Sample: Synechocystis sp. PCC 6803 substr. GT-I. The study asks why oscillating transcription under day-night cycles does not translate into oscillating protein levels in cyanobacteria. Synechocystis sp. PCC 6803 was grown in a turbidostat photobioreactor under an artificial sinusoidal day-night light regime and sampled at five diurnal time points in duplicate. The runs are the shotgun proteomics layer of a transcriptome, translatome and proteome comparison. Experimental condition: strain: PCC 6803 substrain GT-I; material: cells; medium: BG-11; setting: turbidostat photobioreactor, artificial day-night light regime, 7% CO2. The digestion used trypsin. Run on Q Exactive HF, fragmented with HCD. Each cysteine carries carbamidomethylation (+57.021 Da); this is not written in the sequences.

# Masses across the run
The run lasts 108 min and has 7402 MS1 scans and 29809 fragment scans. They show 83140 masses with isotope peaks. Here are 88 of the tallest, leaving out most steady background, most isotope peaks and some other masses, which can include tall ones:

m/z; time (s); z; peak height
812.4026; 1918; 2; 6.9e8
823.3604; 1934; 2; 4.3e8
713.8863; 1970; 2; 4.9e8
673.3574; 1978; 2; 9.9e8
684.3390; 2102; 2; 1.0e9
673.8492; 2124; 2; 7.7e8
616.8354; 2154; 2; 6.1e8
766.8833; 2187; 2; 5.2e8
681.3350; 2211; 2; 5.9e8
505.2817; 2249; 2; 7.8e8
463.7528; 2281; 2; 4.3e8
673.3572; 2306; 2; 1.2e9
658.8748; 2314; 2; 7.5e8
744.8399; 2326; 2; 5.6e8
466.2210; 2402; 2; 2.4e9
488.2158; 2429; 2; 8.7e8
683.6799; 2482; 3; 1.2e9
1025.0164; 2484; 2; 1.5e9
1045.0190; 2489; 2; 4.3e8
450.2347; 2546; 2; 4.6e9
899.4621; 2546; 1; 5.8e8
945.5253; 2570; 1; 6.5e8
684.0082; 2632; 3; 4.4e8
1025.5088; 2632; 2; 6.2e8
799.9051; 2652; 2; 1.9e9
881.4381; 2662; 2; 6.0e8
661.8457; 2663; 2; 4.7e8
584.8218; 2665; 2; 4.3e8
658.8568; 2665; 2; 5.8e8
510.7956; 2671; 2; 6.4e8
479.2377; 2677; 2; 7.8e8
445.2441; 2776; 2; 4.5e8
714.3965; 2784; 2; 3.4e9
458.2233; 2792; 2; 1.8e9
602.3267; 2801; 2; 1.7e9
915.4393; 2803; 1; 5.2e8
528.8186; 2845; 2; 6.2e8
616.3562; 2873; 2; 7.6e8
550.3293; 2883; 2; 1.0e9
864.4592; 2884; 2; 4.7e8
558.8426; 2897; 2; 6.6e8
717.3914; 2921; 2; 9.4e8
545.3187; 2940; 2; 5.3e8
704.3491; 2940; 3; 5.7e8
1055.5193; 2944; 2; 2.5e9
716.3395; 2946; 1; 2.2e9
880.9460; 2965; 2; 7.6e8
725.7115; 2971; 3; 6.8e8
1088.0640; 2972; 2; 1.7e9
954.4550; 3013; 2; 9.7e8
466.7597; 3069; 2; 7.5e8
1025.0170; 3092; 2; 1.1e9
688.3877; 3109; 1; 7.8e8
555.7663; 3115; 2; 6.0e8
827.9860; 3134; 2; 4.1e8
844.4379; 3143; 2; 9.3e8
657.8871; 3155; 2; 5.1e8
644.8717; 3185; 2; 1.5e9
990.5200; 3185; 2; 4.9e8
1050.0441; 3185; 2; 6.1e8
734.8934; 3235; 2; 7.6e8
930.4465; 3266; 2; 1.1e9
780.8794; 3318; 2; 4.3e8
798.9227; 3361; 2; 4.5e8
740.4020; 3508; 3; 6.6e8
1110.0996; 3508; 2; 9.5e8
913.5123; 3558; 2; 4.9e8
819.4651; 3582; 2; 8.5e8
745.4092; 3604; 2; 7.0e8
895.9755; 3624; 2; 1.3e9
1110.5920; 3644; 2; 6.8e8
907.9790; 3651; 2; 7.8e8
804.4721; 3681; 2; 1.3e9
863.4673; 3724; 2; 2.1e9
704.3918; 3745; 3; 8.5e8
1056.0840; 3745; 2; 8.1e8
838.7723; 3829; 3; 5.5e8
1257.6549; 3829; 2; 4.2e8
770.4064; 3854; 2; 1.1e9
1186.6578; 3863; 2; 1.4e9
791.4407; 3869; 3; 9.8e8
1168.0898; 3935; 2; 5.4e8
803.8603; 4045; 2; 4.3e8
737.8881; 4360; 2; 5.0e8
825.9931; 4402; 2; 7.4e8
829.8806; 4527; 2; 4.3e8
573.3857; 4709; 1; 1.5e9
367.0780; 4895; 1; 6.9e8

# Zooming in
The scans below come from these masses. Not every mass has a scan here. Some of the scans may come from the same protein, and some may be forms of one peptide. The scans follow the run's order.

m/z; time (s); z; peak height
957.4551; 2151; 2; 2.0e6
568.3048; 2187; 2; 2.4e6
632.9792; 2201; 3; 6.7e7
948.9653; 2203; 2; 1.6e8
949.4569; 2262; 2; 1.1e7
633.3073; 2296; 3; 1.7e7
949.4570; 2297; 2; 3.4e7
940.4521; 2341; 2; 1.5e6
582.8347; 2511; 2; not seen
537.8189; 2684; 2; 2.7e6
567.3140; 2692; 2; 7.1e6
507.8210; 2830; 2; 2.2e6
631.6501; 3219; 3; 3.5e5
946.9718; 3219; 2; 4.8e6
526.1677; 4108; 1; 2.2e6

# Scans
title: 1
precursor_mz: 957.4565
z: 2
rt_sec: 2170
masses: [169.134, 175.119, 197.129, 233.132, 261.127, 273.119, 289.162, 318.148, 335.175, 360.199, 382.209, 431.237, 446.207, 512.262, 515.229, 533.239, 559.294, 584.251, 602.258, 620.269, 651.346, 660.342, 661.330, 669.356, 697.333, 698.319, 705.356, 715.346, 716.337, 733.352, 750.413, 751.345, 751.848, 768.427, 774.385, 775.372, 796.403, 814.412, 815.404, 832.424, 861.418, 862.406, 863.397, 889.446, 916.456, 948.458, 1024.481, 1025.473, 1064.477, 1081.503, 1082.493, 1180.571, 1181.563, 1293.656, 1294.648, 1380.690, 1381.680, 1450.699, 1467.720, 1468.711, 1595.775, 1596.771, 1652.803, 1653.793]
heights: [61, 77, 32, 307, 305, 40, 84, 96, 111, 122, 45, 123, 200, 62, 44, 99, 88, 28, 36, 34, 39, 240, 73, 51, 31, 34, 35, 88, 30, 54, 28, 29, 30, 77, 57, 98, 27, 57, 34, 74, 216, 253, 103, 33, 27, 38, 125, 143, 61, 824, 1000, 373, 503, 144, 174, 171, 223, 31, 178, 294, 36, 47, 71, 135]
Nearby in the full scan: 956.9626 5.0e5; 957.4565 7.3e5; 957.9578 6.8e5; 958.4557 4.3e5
Peaks accounted for: y1 = 175.119, y2 = 289.162, y3 = 360.199, y4 = 431.237, y5 = 559.294, y6 = 660.342, y7 = 775.372, y8 = 862.406, y9 = 1025.473, y10 = 1082.493, y11 = 1181.563, y12 = 1294.648, y13 = 1381.680, y14 = 1468.711, y15 = 1596.771, y16 = 1653.793, b2 = 261.127, b3 = 318.148, b4 = 446.207, b5 = 533.239, b6 = 620.269, b7 = 733.352, b8 = 832.424, b9 = 889.446, y10-H2O = 1064.477, y14-H2O = 1450.699, b2-CH4SO = 197.129, b4-CH4SO = 382.209, b5-H2O = 515.229, b6-H2O = 602.258, b7-CH4SO = 669.356, b7-H2O = 715.346, b7-NH3 = 716.337, b8-CH4SO = 768.427, b8-H2O = 814.412, b8-NH3 = 815.404, a2 = 233.132, a7 = 705.356, parent-H2O++ = 948.458, internal GQS = 273.119
Interpretation: M(ox)LGQSSLVGYSN(deam)TQAANR
Assignment confidence: toss-up
Alternative assignments: M(ox)LGQSSLVGYSNTQAANR picked at isotope +1 (toss-up)
The 1 Da shift has two readings: isotope or deamidation.
From: Phycobilisome 8.9 kDa linker polypeptide, phycocyanin-associated, rod (cpcD, P73202)

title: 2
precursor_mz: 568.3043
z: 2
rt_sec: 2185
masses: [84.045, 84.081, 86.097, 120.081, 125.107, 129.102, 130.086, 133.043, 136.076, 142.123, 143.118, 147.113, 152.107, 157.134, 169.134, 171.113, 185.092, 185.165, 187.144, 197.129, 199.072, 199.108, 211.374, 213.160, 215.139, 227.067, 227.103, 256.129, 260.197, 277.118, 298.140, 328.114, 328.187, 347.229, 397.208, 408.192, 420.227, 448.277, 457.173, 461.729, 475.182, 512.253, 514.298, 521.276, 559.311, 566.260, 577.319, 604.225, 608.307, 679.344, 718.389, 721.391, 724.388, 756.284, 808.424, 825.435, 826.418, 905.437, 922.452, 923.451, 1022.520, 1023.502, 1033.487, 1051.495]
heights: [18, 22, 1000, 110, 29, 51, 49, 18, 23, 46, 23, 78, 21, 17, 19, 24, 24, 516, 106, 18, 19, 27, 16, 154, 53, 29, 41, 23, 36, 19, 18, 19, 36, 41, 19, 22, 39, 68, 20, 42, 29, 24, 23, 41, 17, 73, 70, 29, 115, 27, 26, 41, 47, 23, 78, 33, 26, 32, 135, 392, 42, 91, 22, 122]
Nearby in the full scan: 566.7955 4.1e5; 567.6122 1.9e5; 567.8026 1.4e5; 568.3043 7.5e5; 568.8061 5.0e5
Peaks accounted for: y1 = 147.113, y2 = 260.197, y3 = 420.227, y4 = 521.276, y5 = 608.307, y6 = 721.391, y7 = 808.424, y8 = 923.451, y9 = 1022.520, b2 = 213.160, b3 = 328.187, y1-H2O = 129.102, y1-NH3 = 130.086, y8-H2O = 905.437, b4-H2O = 397.208, a2 = 185.165, imm(K-NH3) = 84.081, imm(L/I) = 86.097, imm(C(cam)) = 133.043
Interpretation: LVDSLSTCLK
Assignment confidence: near certain
From: UvrABC system protein A (uvrA, P73412)
Apparently also in the isolation window: TTATTTAPEFISACTK (3+, m/z 567.28): y3 = 408.192, y5 = 566.260, y6 = 679.344, y7 = 826.418

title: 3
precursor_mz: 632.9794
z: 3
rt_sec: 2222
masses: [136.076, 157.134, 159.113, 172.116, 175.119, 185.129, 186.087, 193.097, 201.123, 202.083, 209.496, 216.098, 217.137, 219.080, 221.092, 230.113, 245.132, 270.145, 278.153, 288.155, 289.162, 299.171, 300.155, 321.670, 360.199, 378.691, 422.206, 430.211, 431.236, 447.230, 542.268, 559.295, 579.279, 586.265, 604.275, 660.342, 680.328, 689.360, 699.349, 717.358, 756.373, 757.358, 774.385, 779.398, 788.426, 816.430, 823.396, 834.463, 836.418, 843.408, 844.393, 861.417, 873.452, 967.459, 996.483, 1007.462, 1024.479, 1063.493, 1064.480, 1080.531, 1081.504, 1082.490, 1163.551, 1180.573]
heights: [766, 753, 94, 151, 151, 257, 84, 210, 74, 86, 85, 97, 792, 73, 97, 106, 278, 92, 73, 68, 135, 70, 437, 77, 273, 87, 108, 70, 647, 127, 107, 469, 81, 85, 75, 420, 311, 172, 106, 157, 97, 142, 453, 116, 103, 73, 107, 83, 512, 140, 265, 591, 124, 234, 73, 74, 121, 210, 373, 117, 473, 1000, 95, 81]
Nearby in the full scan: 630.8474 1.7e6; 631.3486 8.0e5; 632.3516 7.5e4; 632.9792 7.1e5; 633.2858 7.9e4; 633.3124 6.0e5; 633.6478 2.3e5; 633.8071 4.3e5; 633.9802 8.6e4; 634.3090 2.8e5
Peaks accounted for: y1 = 175.119, y2 = 289.162, y3 = 360.199, y4 = 431.236, y5 = 559.295, y6 = 660.342, y7 = 774.385, y8 = 861.417, y9 = 1024.479, y10 = 1081.504, y11 = 1180.573, b2 = 245.132, b4 = 430.211, b6 = 604.275, b7 = 717.358, b8 = 816.430, b9 = 873.452, y5-NH3 = 542.268, y6-H2O++ = 321.670, y7-H2O = 756.373, y7-NH3 = 757.358, y7-H2O++ = 378.691, y8-H2O = 843.408, y8-NH3 = 844.393, y8-H2O++ = 422.206, y9-NH3 = 1007.462, y10-H2O = 1063.493, y10-NH3 = 1064.480, y11-NH3 = 1163.551, b6-H2O = 586.265, b7-H2O = 699.349, a2 = 217.137, internal GQ = 186.087, internal GY-CO = 193.097, internal SL = 201.123, internal SN = 202.083, internal QS = 216.098, internal GY = 221.092, internal TQ = 230.113, internal SSL-H2O = 270.145, internal SSL = 288.155, internal LGQ = 299.171, imm(Y) = 136.076
Interpretation: MLGQSSLVGYSNTQAANR
Assignment confidence: near certain
From: Phycobilisome 8.9 kDa linker polypeptide, phycocyanin-associated, rod (cpcD, P73202)

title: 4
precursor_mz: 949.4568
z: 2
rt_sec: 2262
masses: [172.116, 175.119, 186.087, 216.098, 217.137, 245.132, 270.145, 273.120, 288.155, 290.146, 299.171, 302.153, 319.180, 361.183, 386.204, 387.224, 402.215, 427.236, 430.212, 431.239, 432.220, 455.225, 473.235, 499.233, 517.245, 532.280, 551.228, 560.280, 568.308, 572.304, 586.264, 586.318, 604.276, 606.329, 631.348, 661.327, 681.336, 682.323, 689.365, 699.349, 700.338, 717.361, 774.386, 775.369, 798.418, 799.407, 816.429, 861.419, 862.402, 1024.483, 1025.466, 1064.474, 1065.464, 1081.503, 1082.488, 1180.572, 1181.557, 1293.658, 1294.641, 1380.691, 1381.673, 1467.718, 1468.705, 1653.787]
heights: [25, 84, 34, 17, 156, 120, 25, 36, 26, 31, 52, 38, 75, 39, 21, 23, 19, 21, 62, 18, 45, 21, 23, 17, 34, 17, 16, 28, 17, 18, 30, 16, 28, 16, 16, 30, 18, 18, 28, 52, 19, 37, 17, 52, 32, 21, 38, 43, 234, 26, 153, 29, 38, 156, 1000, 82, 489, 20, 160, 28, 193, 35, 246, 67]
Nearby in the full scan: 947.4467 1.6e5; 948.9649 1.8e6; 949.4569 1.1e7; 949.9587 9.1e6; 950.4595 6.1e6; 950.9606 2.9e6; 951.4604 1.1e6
Relative to scan 3, this peptide measures about 0.98 Da heavier. The peaks in common include scan 3's b2, b4, b6, b7, b8 and y1. Moved by the same mass: scan 3's y2 to 290.146, y3 to 361.183, y4 to 432.220, y5 to 560.280, y6 to 661.327.
Peaks accounted for: y1 = 175.119, y2 = 290.146, y3 = 361.183, y4 = 432.220, y5 = 560.280, y6 = 661.327, y7 = 775.369, y8 = 862.402, y9 = 1025.466, y10 = 1082.488, y11 = 1181.557, y12 = 1294.641, y13 = 1381.673, y14 = 1468.705, y16 = 1653.787, b2 = 245.132, b3 = 302.153, b4 = 430.212, b5 = 517.245, b6 = 604.276, b7 = 717.361, b8 = 816.429, y2-NH3 = 273.120, y10-H2O = 1064.474, y10-NH3 = 1065.464, b5-H2O = 499.233, b6-H2O = 586.264, b7-H2O = 699.349, b7-NH3 = 700.338, b8-H2O = 798.418, b8-NH3 = 799.407, a2 = 217.137, a4 = 402.215, a7 = 689.365, internal GQ = 186.087, internal QS = 216.098, internal SSL-H2O = 270.145, internal SSL = 288.155, internal LGQ = 299.171, internal LGQS = 386.204, internal SSLV = 387.224
Interpretation: MLGQSSLVGYSNTQAAN(deam)R
Assignment confidence: near certain
From: Phycobilisome 8.9 kDa linker polypeptide, phycocyanin-associated, rod (cpcD, P73202)

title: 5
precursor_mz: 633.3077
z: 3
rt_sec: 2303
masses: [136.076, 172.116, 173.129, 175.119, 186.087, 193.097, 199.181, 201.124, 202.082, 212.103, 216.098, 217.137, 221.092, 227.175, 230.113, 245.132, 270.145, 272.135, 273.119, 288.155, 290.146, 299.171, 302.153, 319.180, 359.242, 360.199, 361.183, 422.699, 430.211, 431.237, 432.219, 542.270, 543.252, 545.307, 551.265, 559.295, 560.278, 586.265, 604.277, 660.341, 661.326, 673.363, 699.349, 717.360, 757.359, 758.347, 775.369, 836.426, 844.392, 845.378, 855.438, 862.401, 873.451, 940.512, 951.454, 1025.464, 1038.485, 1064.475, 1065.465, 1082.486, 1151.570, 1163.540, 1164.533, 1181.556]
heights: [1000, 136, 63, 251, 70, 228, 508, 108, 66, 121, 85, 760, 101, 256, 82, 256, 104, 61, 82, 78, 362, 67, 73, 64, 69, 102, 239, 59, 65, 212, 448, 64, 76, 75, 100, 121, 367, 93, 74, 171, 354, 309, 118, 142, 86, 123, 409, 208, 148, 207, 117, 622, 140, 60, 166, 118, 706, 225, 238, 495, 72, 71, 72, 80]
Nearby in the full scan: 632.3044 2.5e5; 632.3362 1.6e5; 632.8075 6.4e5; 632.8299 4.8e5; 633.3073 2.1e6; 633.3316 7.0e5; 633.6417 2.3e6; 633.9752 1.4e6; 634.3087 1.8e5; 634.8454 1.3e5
The same neutral mass as scan 4, at another charge. The peaks in common include scan 4's y4, y5, y6, y7, y8, y9, y10 and y11.
Peaks accounted for: y1 = 175.119, y2 = 290.146, y3 = 361.183, y4 = 432.219, y5 = 560.278, y6 = 661.326, y7 = 775.369, y8 = 862.401, y9 = 1025.464, y10 = 1082.486, y11 = 1181.556, b2 = 245.132, b3 = 302.153, b4 = 430.211, b6 = 604.277, b7 = 717.360, b9 = 873.451, y2-H2O = 272.135, y2-NH3 = 273.119, y5-NH3 = 543.252, y7-H2O = 757.359, y7-NH3 = 758.347, y8-H2O = 844.392, y8-NH3 = 845.378, y8-H2O++ = 422.699, y10-H2O = 1064.475, y10-NH3 = 1065.465, y11-H2O = 1163.540, y11-NH3 = 1164.533, b6-H2O = 586.265, b7-H2O = 699.349, b9-H2O = 855.438, a2 = 217.137, internal SL-CO = 173.129, internal GQ = 186.087, internal GY-CO = 193.097, internal SL = 201.124, internal SN = 202.082, internal TQ-H2O = 212.103, internal QS = 216.098, internal GY = 221.092, internal TQ = 230.113, internal SSL-H2O = 270.145, internal SSL = 288.155, internal LGQ = 299.171, imm(Y) = 136.076
Interpretation: MLGQSSLVGYSNTQAAN(deam)R
Assignment confidence: near certain
From: Phycobilisome 8.9 kDa linker polypeptide, phycocyanin-associated, rod (cpcD, P73202)

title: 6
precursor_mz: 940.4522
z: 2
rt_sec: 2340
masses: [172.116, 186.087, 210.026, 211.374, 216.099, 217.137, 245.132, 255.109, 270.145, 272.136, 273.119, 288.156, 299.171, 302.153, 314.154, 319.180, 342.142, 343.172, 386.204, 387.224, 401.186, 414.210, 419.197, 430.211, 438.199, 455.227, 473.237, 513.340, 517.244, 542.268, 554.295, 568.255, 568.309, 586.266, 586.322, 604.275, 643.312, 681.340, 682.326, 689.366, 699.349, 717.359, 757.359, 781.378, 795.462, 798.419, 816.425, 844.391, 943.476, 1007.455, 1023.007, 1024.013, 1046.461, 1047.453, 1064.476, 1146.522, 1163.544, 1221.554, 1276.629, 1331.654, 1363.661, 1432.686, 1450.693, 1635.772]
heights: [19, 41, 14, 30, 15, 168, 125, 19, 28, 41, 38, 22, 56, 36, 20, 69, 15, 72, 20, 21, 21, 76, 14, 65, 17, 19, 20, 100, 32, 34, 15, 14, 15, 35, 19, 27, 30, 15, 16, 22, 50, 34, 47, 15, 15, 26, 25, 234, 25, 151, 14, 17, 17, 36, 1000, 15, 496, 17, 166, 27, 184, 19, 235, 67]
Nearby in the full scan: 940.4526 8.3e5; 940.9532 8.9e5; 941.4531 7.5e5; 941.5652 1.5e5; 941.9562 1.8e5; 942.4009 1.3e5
Against scan 3, this peptide measures about 17.03 Da lighter. Shared peaks include that scan's b2, b4, b6, b7 and b8. Moved by the same mass: scan 3's y2 to 272.136, y3 to 343.172, y4 to 414.210, y5 to 542.268, y6 to 643.312.
Peaks accounted for: y2 = 272.136, y3 = 343.172, y4 = 414.210, y5 = 542.268, y6 = 643.312, y7 = 757.359, y8 = 844.391, y9 = 1007.455, y10 = 1064.476, y11 = 1163.544, y12 = 1276.629, y13 = 1363.661, y14 = 1450.693, y16 = 1635.772, b2 = 245.132, b3 = 302.153, b4 = 430.211, b5 = 517.244, b6 = 604.275, b7 = 717.359, b8 = 816.425, y2-NH3 = 255.109, y10-H2O = 1046.461, y10-NH3 = 1047.453, y11-NH3 = 1146.522, y14-H2O = 1432.686, b6-H2O = 586.266, b7-H2O = 699.349, b8-H2O = 798.419, a2 = 217.137, a7 = 689.366, internal GQ = 186.087, internal QS = 216.099, internal SSL-H2O = 270.145, internal GQS = 273.119, internal SSL = 288.156, internal LGQ = 299.171, internal LGQS = 386.204, internal SSLV = 387.224
Interpretation: MLGQSSLVGYSNTQAAN(-nh3)R
Assignment confidence: likely
From: Phycobilisome 8.9 kDa linker polypeptide, phycocyanin-associated, rod (cpcD, P73202), if the peptide is right

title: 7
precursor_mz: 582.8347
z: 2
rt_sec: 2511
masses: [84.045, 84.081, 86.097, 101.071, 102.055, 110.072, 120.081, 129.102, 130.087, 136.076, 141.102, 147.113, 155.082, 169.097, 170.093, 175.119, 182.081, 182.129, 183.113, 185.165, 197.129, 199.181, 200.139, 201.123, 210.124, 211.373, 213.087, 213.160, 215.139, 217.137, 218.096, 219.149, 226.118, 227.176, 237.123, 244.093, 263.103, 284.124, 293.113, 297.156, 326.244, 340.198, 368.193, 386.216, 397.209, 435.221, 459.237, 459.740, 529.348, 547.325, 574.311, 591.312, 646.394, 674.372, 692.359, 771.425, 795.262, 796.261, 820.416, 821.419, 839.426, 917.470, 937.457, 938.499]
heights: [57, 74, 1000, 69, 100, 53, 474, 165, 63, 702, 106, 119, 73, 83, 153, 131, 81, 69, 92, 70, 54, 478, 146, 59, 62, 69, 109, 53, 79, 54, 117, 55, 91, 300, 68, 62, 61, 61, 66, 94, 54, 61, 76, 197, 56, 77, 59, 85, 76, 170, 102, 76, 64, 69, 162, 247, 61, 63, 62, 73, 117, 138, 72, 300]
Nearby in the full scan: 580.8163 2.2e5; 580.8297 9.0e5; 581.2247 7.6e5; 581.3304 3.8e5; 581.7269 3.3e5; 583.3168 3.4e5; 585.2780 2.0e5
Peaks accounted for: y1 = 147.113, y5 = 435.221, y7 = 591.312, y8 = 692.359, y9 = 839.426, y10 = 938.499, b2 = 227.176, b3 = 326.244, y1-H2O = 129.102, y1-NH3 = 130.087, y9-H2O = 821.419, a2 = 199.181, internal IV-CO = 185.165, internal IV = 213.160, imm(K-NH3) = 84.081, imm(L/I) = 86.097, imm(F) = 120.081
Interpretation: LIVFTGVSGSGK
Assignment confidence: near certain
From: UvrABC system protein A (uvrA, P73412)

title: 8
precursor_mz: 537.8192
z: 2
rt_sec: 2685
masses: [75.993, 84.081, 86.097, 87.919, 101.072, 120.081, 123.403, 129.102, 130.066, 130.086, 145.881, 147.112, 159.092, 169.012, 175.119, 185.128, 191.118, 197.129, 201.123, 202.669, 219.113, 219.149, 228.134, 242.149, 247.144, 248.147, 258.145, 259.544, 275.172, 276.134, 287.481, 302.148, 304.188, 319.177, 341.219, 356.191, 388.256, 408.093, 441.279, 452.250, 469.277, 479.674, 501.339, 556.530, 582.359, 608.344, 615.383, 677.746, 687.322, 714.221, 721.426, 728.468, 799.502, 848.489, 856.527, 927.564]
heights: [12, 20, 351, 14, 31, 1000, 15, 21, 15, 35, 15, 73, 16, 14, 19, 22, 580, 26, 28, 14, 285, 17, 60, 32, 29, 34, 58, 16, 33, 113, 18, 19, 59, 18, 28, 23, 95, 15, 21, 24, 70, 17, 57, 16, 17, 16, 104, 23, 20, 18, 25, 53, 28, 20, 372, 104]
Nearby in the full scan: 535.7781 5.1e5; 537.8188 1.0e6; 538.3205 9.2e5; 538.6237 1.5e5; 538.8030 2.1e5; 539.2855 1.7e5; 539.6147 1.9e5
Peaks accounted for: y1 = 147.112, y2 = 275.172, y3 = 388.256, y4 = 501.339, y5 = 615.383, y6 = 728.468, y7 = 799.502, y8 = 856.527, y9 = 927.564, b2 = 219.113, b3 = 276.134, y1-H2O = 129.102, y1-NH3 = 130.086, y2-NH3 = 258.145, a2 = 191.118, internal AL = 185.128, internal LN = 228.134, internal LQ = 242.149, internal LNI = 341.219, internal GALN = 356.191, internal NILQ = 469.277, imm(K-NH3) = 84.081, imm(L/I) = 86.097, imm(Q) = 101.072, imm(F) = 120.081
Interpretation: FAGALNILQK
Assignment confidence: near certain
From: UvrABC system protein A (uvrA, P73412)

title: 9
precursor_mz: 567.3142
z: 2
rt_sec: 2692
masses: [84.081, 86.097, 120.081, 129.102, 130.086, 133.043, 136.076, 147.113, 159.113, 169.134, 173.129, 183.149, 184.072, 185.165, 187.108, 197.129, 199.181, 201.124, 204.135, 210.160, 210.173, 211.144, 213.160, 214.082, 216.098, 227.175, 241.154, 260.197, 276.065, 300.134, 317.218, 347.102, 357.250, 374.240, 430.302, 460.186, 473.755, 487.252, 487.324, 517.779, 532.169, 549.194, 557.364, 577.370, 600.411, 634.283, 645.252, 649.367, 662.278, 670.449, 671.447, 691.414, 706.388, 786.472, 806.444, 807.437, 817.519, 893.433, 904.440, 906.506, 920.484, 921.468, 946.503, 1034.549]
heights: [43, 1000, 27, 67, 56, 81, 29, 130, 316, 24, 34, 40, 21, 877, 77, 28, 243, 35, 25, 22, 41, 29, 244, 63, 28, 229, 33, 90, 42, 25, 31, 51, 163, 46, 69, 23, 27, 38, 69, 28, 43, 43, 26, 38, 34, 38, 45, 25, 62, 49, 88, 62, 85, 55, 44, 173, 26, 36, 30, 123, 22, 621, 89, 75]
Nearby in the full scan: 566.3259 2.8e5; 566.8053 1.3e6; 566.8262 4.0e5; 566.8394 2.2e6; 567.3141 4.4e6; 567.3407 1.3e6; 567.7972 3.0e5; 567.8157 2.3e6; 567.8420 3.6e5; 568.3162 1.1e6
Peaks accounted for: none made
Interpretation: unassigned

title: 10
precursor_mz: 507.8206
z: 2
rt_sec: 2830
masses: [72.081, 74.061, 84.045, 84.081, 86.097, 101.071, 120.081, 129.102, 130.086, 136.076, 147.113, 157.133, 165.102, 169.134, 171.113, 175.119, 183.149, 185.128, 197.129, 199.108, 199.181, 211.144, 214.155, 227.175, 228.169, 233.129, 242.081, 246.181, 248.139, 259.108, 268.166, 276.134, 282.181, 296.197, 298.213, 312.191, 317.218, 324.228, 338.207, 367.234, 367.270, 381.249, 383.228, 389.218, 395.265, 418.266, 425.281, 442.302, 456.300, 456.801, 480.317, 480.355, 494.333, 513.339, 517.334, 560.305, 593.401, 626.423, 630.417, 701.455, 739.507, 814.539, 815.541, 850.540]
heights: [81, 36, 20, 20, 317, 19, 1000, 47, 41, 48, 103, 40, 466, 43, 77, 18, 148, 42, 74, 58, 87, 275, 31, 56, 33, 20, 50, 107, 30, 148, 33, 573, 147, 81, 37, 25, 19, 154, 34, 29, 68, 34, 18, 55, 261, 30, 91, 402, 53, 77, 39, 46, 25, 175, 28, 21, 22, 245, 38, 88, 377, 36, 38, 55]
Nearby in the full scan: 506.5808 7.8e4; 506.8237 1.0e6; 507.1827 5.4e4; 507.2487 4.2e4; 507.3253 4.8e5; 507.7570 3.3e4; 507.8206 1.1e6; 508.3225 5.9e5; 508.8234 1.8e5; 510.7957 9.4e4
Peaks accounted for: y1 = 147.113, y2 = 246.181, y4 = 442.302, y5 = 513.339, y6 = 626.423, y7 = 739.507, b2 = 276.134, b3 = 389.218, y1-H2O = 129.102, y1-NH3 = 130.086, y2-H2O = 228.169, y8-NH3 = 850.540, b2-NH3 = 259.108, a2 = 248.139, internal LA-CO = 157.133, internal PV-CO = 169.134, internal LA = 185.128, internal PV = 197.129, internal IL-CO = 199.181, internal IL = 227.175, internal APV = 268.166, internal LAP = 282.181, internal PVV = 296.197, internal ILA = 298.213, internal APVV = 367.234, internal LAPV = 381.249, internal ILAP = 395.265, imm(V) = 72.081, imm(Q-NH3) = 84.045, imm(K-NH3) = 84.081, imm(L/I) = 86.097, imm(Q) = 101.071, imm(F) = 120.081
Interpretation: FQILAPVVK
Assignment confidence: near certain
From: UvrABC system protein A (uvrA, P73412)
Apparently also in the isolation window: TPLALVTGLK (2+, m/z 506.82): b2 = 199.108, b3 = 312.191, y3 = 317.218, b4 = 383.228, y4 = 418.266, y5 = 517.334, y6 = 630.417, y7 = 701.455, y8 = 814.539

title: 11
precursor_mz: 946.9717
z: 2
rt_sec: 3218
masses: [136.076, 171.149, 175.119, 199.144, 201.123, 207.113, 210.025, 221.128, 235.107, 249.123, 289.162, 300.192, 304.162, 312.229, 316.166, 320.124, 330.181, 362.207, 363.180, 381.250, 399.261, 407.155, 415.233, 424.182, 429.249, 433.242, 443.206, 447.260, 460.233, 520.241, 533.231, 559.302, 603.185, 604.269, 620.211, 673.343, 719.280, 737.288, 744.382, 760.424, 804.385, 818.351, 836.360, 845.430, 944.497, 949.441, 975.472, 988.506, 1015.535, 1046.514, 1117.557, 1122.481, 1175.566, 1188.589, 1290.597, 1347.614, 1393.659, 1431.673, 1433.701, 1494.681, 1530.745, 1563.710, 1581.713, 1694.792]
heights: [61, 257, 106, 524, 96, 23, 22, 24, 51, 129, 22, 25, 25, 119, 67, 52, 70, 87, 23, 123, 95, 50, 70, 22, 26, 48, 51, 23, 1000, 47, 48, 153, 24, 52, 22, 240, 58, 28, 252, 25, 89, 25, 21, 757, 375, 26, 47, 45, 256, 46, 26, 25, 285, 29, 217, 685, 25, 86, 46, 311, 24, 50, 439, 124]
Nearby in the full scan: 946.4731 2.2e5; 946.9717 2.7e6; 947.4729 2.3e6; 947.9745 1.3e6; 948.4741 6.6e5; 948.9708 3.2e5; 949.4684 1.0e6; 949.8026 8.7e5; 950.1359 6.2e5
Peaks accounted for: y1 = 175.119, y3 = 363.180, y4 = 460.233, y5 = 559.302, y6 = 673.343, y7 = 744.382, y8 = 845.430, y9 = 944.497, y10 = 1015.535, y11 = 1175.566, y12 = 1290.597, y13 = 1347.614, y14 = 1494.681, y15 = 1581.713, y16 = 1694.792, b2 = 199.144, b3 = 312.229, b4 = 399.261, b9 = 949.441, b14 = 1433.701, y4-NH3 = 443.206, y15-H2O = 1563.710, b4-H2O = 381.250, a2 = 171.149, internal IS = 201.123, internal SF-CO = 207.113, internal SF = 235.107, internal VIS = 300.192, internal FGD = 320.124, internal SFGD = 407.155, internal VISF = 447.260
Interpretation: VVISFGDCAVTANVPGMR
Assignment confidence: near certain
From: Hydrogenase small subunit (hoxY, P74021)

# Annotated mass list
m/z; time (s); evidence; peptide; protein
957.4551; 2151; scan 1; M(ox)LGQSSLVGYSN(deam)TQAANR (uncertain); cpcD
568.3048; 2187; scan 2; LVDSLSTCLK; uvrA
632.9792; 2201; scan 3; MLGQSSLVGYSNTQAANR; cpcD
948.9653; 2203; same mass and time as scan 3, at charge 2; MLGQSSLVGYSNTQAANR; cpcD
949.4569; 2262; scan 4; MLGQSSLVGYSNTQAAN(deam)R; cpcD
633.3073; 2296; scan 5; MLGQSSLVGYSNTQAAN(deam)R; cpcD
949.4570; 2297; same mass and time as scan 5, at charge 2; MLGQSSLVGYSNTQAAN(deam)R; cpcD
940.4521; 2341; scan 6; MLGQSSLVGYSNTQAAN(-nh3)R (uncertain); cpcD, if the peptide is right
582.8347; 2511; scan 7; LIVFTGVSGSGK; uvrA
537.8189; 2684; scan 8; FAGALNILQK; uvrA
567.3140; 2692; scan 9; no label; -
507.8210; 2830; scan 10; FQILAPVVK; uvrA
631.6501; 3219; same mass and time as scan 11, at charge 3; VVISFGDCAVTANVPGMR; hoxY
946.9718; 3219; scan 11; VVISFGDCAVTANVPGMR; hoxY
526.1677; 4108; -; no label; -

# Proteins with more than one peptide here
- Scans 2, 7, 8 and 10: 4 peptides of UvrABC system protein A (uvrA, P73412). These scans cover residues 29-40, 151-159, 220-229 and 404-413 of its 970 residues.